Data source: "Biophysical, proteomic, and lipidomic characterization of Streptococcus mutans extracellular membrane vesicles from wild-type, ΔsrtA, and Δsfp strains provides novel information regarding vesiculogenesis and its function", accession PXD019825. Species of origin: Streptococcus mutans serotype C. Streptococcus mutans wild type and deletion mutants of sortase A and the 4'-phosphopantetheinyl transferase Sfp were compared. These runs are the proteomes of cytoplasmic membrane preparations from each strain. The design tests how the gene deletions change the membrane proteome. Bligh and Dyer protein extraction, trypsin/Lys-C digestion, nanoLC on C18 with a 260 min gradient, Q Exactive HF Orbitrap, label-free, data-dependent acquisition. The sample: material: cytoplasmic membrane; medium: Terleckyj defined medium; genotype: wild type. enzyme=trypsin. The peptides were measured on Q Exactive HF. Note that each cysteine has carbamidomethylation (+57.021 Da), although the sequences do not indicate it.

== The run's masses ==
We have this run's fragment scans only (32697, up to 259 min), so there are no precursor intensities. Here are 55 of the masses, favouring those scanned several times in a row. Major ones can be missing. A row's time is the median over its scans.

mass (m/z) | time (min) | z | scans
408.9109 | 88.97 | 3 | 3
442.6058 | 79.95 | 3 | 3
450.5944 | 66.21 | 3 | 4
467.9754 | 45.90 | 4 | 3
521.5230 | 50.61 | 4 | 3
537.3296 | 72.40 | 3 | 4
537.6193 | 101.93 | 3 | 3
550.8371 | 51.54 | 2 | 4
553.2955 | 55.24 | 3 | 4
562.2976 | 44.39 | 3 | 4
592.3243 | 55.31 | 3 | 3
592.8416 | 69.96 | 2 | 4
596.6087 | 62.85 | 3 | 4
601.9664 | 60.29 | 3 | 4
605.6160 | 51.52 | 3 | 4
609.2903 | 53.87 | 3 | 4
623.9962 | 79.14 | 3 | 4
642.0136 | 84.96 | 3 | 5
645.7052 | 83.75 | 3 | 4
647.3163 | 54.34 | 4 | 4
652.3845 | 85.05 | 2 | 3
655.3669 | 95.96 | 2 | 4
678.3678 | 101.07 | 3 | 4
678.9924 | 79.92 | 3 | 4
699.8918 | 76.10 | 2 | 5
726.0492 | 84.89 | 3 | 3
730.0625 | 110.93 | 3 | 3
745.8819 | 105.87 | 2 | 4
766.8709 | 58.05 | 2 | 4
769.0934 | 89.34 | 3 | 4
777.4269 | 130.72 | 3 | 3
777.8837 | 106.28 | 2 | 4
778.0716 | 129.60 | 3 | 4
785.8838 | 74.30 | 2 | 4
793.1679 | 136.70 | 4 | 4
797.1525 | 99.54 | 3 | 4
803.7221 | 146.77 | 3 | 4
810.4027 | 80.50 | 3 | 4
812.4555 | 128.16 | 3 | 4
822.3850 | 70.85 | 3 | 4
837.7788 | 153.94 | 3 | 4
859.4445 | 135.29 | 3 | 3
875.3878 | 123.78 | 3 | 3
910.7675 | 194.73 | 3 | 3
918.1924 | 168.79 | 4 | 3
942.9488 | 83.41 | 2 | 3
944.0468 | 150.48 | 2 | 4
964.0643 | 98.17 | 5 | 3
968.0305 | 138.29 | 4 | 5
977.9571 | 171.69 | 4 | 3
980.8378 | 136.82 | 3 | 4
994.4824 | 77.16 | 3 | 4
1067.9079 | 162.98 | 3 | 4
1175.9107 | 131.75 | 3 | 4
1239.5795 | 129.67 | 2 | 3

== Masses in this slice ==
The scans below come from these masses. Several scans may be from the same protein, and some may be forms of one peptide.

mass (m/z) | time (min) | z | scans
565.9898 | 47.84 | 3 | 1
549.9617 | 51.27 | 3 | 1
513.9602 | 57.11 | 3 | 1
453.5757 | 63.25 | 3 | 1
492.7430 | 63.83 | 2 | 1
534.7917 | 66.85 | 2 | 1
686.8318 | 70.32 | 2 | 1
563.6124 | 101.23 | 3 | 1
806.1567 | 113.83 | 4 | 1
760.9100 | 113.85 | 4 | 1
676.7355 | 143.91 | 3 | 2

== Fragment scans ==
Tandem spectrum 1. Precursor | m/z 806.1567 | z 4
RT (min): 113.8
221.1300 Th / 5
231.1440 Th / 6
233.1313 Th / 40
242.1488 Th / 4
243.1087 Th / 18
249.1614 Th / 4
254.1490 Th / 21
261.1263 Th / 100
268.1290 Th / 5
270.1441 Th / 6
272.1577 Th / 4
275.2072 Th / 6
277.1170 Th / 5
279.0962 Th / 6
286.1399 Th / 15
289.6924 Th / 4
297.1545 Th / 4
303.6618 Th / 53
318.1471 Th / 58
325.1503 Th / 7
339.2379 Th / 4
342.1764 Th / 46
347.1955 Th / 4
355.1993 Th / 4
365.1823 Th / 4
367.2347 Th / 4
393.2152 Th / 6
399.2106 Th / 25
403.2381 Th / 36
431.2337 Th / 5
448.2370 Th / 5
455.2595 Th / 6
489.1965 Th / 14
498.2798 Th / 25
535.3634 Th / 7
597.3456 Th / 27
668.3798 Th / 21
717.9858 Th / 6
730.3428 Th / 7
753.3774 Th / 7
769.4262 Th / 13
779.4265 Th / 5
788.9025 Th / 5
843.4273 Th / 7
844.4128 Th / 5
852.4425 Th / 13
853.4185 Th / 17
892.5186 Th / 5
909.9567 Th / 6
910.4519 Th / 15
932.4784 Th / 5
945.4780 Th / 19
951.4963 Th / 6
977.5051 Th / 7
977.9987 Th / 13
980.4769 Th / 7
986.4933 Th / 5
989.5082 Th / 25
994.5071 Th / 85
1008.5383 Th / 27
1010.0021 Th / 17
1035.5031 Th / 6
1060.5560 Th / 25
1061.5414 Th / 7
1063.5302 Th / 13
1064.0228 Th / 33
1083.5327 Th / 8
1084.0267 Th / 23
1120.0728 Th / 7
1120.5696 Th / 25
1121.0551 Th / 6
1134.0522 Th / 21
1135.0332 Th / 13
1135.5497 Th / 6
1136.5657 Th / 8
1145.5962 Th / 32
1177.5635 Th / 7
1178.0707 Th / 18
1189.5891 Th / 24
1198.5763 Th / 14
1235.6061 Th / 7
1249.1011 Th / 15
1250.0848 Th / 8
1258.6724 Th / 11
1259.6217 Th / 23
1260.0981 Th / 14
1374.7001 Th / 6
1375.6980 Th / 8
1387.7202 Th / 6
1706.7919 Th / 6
Ion assignments: 275.2072 y2, 535.3634 y4, 779.4265 y6, 892.5186 y7, 977.9987 y16^2, 1035.5031 y17^2, 1064.0228 y18^2, 1120.5696 y19^2, 1178.0707 y20^2, 1259.6217 y21^2, 286.1399 b3-H2O
ID: TTTLSTVYDLGDSDNN[+0.9840]RLQYALEDLFKK
Reliability: 35%
Alternatives: TTTLSTVYDLGDSDN[+0.9840]NRLQYALEDLFKK [30%]; TTTLSTVYDLGDSDNNRLQYALEDLFKK isolated at M+1 [10%]; TTTLSTVYDLGDSDNNRLQ[+0.9840]YALEDLFKK [10%]
Deamidation and a 13C precursor both add about 1 Da.

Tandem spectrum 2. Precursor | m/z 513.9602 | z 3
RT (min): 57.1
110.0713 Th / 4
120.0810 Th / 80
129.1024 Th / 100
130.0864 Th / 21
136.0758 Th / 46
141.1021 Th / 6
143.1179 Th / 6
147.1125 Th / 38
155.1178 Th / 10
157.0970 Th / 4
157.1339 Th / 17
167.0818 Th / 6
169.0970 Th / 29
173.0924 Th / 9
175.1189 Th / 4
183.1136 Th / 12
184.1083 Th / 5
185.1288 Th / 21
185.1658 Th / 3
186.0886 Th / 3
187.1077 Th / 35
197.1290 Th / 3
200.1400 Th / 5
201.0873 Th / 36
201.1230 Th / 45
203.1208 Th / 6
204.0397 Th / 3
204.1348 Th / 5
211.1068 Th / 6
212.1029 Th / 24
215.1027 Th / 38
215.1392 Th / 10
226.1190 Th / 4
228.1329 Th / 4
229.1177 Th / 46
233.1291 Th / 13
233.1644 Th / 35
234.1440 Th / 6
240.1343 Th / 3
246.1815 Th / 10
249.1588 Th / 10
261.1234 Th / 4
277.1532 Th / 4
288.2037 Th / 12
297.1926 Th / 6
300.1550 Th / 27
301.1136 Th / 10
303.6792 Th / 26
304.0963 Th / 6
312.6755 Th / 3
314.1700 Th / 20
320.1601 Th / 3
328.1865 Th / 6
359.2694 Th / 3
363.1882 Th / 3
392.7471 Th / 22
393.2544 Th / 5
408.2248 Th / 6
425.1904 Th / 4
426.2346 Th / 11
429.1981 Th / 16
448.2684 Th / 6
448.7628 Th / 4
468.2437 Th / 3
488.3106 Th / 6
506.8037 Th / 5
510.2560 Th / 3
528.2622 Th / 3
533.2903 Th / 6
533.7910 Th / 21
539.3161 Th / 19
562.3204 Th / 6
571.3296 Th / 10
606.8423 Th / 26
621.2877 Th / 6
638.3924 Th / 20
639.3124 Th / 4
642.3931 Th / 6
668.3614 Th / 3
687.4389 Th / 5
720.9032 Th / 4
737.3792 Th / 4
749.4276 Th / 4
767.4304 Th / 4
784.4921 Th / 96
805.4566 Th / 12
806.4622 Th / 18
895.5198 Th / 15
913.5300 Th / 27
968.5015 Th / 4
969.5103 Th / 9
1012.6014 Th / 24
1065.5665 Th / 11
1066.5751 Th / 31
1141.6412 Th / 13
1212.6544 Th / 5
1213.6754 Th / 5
Ion assignments: 147.1125 y1, 246.1815 y2, 359.2694 y3, 488.3106 y4, 687.4389 y6, 784.4921 y7, 392.7471 y7^2, 913.5300 y8, 1012.6014 y9, 506.8037 y9^2, 1141.6412 y10, 571.3296 y10^2, 606.8423 y11^2, 720.9032 y13^2, 215.1027 b2, 328.1865 b3, 528.2622 b5, 129.1024 y1-H2O, 130.0864 y1-NH3, 895.5198 y8-H2O, 448.2684 y8-H2O^2, 448.7628 y8-NH3^2, 562.3204 y10-H2O^2, 510.2560 b5-H2O, 187.1077 a2, 297.1926 int PAK, 300.1550 int DLA, 314.1700 int LAE, 426.2346 int EPAK, 429.1981 int DLAE, 539.3161 int PAKEI
ID: VDLAEVEPAKEIVK
Reliability: 99%

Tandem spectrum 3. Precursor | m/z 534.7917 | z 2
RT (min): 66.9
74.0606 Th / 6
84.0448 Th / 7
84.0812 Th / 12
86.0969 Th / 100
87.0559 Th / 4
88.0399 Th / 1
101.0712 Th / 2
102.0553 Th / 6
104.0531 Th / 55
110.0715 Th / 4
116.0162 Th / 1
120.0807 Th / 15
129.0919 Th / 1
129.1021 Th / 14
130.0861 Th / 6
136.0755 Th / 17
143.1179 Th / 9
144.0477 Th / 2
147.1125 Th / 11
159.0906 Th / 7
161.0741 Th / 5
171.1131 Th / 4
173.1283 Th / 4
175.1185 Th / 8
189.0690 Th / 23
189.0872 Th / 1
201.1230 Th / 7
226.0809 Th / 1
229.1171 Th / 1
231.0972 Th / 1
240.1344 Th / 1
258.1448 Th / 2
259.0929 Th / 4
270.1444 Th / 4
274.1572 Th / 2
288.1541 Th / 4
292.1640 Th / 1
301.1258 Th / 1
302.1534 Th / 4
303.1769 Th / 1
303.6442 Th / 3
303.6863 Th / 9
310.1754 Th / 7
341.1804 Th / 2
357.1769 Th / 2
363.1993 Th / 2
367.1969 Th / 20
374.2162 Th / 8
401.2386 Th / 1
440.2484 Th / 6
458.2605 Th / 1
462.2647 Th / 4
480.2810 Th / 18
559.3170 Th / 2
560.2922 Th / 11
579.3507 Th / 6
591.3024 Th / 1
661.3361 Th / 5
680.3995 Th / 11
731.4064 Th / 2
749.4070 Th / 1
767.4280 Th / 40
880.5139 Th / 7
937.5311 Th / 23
Ion assignments: 147.1125 y1, 310.1754 y2, 367.1969 y3, 480.2810 y4, 579.3507 y5, 680.3995 y6, 767.4280 y7, 880.5139 y8, 937.5311 y9, 189.0690 b2, 302.1534 b3, 129.1021 y1-H2O, 130.0861 y1-NH3, 292.1640 y2-H2O, 161.0741 a2, 274.1572 a3, 143.1179 int GI-CO, 171.1131 int GI, 173.1283 int IS-CO, 189.0872 int ST, 201.1230 int IS, 240.1344 int GIS-H2O, 258.1448 int GIS, 270.1444 int STV-H2O, 288.1541 int STV, 401.2386 int ISTV, 74.0606 imm. T, 84.0812 imm. K-NH3, 86.0969 imm. L/I, 104.0531 imm. M, 136.0755 imm. Y
ID: MGISTVLGYK
Reliability: 99%

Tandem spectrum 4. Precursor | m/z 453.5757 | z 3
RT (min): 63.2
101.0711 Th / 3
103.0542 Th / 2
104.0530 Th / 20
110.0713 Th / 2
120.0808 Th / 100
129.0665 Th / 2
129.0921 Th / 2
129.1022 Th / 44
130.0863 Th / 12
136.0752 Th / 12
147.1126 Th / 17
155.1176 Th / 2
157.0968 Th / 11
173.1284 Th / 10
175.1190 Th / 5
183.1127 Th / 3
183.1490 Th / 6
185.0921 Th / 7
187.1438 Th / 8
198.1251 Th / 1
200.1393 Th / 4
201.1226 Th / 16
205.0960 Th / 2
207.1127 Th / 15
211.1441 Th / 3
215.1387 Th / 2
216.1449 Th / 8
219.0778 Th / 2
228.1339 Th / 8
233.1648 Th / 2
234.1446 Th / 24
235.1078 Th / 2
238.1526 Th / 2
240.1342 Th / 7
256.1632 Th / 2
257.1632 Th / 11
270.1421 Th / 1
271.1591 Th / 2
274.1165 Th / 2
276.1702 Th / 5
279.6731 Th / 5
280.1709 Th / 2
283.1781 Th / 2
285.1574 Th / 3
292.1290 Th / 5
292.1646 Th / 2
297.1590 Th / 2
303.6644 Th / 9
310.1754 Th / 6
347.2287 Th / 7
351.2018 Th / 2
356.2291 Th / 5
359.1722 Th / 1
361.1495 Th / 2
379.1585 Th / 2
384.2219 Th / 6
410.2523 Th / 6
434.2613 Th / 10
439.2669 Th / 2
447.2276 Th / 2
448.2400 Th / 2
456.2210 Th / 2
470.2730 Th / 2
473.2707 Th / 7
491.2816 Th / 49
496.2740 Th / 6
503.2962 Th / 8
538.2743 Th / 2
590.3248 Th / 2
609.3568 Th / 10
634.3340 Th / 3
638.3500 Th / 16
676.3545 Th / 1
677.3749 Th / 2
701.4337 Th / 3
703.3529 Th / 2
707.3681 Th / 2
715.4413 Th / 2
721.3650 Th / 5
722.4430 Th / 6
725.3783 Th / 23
Ion assignments: 147.1126 y1, 234.1446 y2, 347.2287 y3, 434.2613 y4, 491.2816 y5, 638.3500 y6, 725.3783 y7, 276.1702 b2, 503.2962 b5, 634.3340 b6, 721.3650 b7, 129.1022 y1-H2O, 130.0863 y1-NH3, 473.2707 y5-H2O, 707.3681 y7-H2O, 703.3529 b7-H2O, 101.0711 int GA-CO, 129.0665 int GA, 157.0968 int VG, 173.1284 int SL-CO, 183.1127 int SL-H2O, 201.1226 int SL, 205.0960 int FG, 207.1127 int SF-CO, 219.0778 int MS, 228.1339 int VGA, 235.1078 int SF, 274.1165 int SFG-H2O, 292.1290 int SFG, 356.2291 int KVGA, 359.1722 int VGAM, 379.1585 int SFGS, 104.0530 imm. M, 120.0808 imm. F
ID: FKVGAMSFGSLSK
Reliability: 99%

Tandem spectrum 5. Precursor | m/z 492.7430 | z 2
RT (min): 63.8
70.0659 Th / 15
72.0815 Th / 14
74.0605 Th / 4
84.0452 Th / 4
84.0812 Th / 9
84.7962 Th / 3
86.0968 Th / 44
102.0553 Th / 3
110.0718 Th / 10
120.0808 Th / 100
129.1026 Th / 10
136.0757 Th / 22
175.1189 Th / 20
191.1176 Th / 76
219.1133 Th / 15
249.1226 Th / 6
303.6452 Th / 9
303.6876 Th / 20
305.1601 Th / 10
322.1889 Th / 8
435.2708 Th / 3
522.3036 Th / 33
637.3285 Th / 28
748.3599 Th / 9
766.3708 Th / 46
Ion assignments: 175.1189 y1, 322.1889 y2, 435.2708 y3, 522.3036 y4, 637.3285 y5, 766.3708 y6, 219.1133 b2, 305.1601 y2-NH3, 748.3599 y6-H2O, 191.1176 a2, 84.0452 imm. E-H2O, 86.0968 imm. L/I, 102.0553 imm. E, 120.0808 imm. F
ID: AFEDSLFR
Reliability: 99%

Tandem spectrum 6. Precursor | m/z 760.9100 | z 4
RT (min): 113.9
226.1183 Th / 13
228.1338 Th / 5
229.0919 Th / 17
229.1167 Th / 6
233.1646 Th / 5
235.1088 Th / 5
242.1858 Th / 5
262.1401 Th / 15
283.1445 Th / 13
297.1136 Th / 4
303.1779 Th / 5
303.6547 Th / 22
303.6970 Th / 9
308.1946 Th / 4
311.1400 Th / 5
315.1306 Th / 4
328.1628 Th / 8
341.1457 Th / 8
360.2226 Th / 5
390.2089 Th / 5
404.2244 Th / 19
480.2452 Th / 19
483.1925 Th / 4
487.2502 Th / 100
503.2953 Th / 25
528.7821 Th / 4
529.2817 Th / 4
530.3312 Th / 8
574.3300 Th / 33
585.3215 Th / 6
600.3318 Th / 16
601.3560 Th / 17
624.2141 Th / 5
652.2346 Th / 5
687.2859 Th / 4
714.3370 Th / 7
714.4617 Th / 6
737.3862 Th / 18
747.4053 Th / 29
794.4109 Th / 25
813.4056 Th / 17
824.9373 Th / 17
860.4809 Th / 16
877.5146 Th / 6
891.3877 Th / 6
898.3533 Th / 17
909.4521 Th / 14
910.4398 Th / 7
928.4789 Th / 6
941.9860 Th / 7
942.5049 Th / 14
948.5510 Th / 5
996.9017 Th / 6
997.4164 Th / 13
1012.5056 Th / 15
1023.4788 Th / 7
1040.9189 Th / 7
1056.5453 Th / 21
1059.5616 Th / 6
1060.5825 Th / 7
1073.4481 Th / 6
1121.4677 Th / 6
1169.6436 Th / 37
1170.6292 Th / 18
Ion assignments: 262.1401 y2, 487.2502 y4, 600.3318 y5, 747.4053 y6, 860.4809 y7, 242.1858 b2, 1056.5453 b9, 528.7821 b9^2, 1169.6436 b10, 585.3215 b10^2, 824.9373 b15^2, 941.9860 b17^2, 308.1946 int LPP, 341.1457 int PQD, 480.2452 int PPLGD, 529.2817 b9^2 iso1
ID: LKAKEEEIDLPPLGDYAVAQLFLPQDK
Reliability: 90%
Apparently also in the isolation window: NNVASVTFADNEAAYLAGIAAAK/3 at m/z 761.06, with 229.0919 b2, 328.1628 b3, 360.2226 y4, 530.3312 y6, 877.5146 y9, 948.5510 y10

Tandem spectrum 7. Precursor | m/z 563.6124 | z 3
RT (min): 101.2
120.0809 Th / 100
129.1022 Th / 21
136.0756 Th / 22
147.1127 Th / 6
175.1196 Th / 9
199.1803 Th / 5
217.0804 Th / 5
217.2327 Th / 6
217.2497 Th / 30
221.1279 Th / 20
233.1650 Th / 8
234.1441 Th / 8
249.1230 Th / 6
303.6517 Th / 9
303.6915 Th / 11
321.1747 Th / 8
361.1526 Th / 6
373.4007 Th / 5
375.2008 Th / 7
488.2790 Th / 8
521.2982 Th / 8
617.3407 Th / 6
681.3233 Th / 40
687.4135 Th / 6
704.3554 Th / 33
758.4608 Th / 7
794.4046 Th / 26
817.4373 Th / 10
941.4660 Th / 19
Ion assignments: 147.1127 y1, 234.1441 y2, 321.1747 y3, 521.2982 y5, 681.3233 y6, 794.4046 y7, 941.4660 y8, 249.1230 b2, 129.1022 y1-H2O, 221.1279 a2, 361.1526 int ICS, 120.0809 imm. F
ID: TFAADELFICSLSSK
Reliability: 99%
Apparently also in the isolation window: KFLVAQALLSELAER/3 at m/z 563.33, with 175.1196 y1, 375.2008 y3, 488.2790 y4, 687.4135 b6, 704.3554 y6, 817.4373 y7

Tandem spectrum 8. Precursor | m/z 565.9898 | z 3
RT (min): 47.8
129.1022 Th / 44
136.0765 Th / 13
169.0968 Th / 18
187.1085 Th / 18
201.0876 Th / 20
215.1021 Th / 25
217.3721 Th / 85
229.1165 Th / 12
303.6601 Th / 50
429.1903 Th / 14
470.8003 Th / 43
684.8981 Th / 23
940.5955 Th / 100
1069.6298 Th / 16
Relative to scan 2, the neutral mass is about 156.09 Da heavier. Shared peaks include that scan's b2. Moved by the same mass, divided by the ion's charge: scan 2's y7 to 940.5955 (y8 here), y7^2 to 470.8003 (y8^2 here), y8 to 1069.6298 (y9 here), y11^2 to 684.8981 (y12^2 here).
Ion assignments: 940.5955 y8, 470.8003 y8^2, 1069.6298 y9, 684.8981 y12^2, 215.1021 b2, 187.1085 a2, 169.0968 int PA, 201.0876 int AE, 229.1165 int DL
ID: VDLAEVEPAKEIVKR
Reliability: 90%

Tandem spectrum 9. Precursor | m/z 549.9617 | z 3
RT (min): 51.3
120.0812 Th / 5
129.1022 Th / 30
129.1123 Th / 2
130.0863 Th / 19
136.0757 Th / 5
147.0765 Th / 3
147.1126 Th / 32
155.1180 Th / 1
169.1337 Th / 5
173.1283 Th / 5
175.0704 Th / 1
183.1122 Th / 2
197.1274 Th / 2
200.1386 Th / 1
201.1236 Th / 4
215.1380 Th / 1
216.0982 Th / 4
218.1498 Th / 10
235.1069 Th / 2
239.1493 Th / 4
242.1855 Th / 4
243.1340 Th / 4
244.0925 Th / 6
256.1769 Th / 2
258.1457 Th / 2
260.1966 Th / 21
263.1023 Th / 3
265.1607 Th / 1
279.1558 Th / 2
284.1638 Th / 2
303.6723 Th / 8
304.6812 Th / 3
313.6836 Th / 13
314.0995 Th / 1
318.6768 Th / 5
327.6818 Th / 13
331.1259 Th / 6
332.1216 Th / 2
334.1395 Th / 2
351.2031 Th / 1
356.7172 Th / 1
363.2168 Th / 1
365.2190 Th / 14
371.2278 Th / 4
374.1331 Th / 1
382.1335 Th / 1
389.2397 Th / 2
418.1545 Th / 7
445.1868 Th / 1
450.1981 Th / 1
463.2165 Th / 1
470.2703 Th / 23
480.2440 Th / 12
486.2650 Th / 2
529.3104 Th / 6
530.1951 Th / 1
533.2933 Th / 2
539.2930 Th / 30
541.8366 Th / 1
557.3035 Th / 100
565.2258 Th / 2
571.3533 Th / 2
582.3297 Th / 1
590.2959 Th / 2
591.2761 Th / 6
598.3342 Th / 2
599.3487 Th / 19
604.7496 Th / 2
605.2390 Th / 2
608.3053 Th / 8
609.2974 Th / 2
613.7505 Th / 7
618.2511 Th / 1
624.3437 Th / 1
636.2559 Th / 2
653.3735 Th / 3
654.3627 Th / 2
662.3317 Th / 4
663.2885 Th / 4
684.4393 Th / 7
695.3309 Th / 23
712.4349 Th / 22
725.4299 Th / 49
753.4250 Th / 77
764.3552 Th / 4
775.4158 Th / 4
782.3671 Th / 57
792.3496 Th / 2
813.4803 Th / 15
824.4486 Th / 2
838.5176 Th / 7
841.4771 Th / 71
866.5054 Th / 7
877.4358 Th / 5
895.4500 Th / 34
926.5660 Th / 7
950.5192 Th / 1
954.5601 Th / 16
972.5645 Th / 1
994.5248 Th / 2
Ion assignments: 147.1126 y1, 218.1498 y2, 365.2190 y3, 183.1122 y3^2, 480.2440 y4, 608.3053 y5, 695.3309 y6, 782.3671 y7, 895.4500 y8, 994.5248 y9, 256.1769 b2, 470.2703 b4, 557.3035 b5, 279.1558 b5^2, 654.3627 b6, 327.6818 b6^2, 753.4250 b7, 866.5054 b8, 129.1022 y1-H2O, 130.0863 y1-NH3, 200.1386 y2-H2O, 201.1236 y2-NH3, 463.2165 y4-NH3, 590.2959 y5-H2O, 591.2761 y5-NH3, 764.3552 y7-H2O, 877.4358 y8-H2O, 239.1493 b2-NH3, 539.2930 b5-H2O, 318.6768 b6-H2O^2, 529.3104 a5, 725.4299 a7, 838.5176 a8, 147.0765 int SS-CO, 169.1337 int PV-CO, 175.0704 int SS, 197.1274 int PV, 216.0982 int SQ, 235.1069 int DF-CO, 244.0925 int QD, 263.1023 int DF, 331.1259 int SQD, 334.1395 int DFA, 418.1545 int SSQD, 120.0812 imm. F, 129.1123 imm. R
ID: VRVDSPVLSSQDFAK
Reliability: 99%

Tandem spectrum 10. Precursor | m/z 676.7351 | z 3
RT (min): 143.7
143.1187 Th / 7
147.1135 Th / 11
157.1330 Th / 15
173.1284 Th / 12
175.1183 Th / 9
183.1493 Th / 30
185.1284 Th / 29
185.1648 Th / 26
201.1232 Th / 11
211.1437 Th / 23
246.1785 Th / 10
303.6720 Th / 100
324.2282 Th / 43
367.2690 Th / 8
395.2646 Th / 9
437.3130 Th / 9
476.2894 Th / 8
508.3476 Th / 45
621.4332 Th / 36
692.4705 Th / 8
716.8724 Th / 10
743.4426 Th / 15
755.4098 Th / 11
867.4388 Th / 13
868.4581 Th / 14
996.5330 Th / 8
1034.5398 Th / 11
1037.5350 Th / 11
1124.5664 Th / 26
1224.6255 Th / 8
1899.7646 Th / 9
Ion assignments: 147.1135 y1, 246.1785 y2, 173.1284 y3^2, 476.2894 y4, 867.4388 y7, 1037.5350 y9, 1124.5664 y10, 185.1284 b2, 395.2646 b4, 508.3476 b5, 621.4332 b6, 157.1330 a2, 367.2690 a4, 324.2282 int IPI, 437.3130 int IPIL
ID: IAIPILLAVSGLNNYMVVK
Reliability: 99%

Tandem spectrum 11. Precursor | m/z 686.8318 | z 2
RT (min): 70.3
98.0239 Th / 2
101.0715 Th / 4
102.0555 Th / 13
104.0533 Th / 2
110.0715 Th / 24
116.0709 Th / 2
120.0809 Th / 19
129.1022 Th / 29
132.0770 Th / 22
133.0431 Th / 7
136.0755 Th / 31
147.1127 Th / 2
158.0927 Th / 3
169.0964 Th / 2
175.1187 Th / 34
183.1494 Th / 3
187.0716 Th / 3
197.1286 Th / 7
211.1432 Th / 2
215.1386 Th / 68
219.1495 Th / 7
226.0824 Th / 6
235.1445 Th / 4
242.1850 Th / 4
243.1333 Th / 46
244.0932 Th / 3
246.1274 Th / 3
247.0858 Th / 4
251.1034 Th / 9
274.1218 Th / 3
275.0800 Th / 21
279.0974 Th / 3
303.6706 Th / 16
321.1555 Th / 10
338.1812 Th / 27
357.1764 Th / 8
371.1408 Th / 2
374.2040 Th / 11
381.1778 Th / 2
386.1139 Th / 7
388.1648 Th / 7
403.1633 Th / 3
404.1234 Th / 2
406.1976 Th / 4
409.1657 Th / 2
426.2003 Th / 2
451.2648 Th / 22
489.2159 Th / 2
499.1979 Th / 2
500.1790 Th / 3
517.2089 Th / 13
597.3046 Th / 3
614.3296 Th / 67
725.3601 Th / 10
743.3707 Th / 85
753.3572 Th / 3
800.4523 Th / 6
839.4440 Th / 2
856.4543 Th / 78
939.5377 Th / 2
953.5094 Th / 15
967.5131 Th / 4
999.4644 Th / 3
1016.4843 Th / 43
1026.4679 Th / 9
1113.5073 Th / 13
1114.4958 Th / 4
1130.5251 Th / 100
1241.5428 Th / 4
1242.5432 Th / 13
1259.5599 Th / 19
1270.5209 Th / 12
Ion assignments: 175.1187 y1, 338.1812 y2, 451.2648 y3, 614.3296 y4, 743.3707 y5, 856.4543 y6, 1016.4843 y7, 1130.5251 y8, 1259.5599 y9, 243.1333 b2, 357.1764 b3, 517.2089 b4, 158.0927 y1-NH3, 321.1555 y2-NH3, 597.3046 y4-NH3, 725.3601 y5-H2O, 999.4644 y7-NH3, 1113.5073 y8-NH3, 1242.5432 y9-NH3, 499.1979 b4-H2O, 500.1790 b4-NH3, 215.1386 a2, 226.0824 int EN-H2O, 244.0932 int EN, 246.1274 int CL-CO, 247.0858 int NC-CO, 274.1218 int CL, 275.0800 int NC, 386.1139 int ENC-H2O, 388.1648 int NCL, 403.1633 int CLE, 404.1234 int ENC, 406.1976 int LEY, 102.0555 imm. E, 133.0431 imm. C(cam), 136.0755 imm. Y
ID: LENCLEYLYR
Reliability: 99%

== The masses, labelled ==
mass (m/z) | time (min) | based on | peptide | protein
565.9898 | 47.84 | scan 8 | VDLAEVEPAKEIVKR | gltB
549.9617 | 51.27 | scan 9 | VRVDSPVLSSQDFAK | gltB
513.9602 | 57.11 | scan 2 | VDLAEVEPAKEIVK | gltB
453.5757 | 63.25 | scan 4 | FKVGAMSFGSLSK | gltB
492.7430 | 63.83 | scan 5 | AFEDSLFR | gltB
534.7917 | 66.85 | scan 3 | MGISTVLGYK | gltB
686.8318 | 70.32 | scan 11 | LENCLEYLYR | gltB
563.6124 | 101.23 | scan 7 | TFAADELFICSLSSK | gltB
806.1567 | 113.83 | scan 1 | TTTLSTVYDLGDSDNN[+0.9840]RLQYALEDLFKK (uncertain) | gltB
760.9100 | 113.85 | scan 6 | LKAKEEEIDLPPLGDYAVAQLFLPQDK | gltB
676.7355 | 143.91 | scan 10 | IAIPILLAVSGLNNYMVVK | gltB

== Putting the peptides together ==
- Scans 1, 2, 3, 4, 5, 6, 7, 8, 9, 10 and 11: 11 peptides of Glutamate synthase large subunit (gltB, A0AAX1K0V6). These scans cover residues 79-105, 166-173, 181-195, 282-291, 543-557, 568-595, 619-637, 706-715 and 837-864 of its 1505 residues.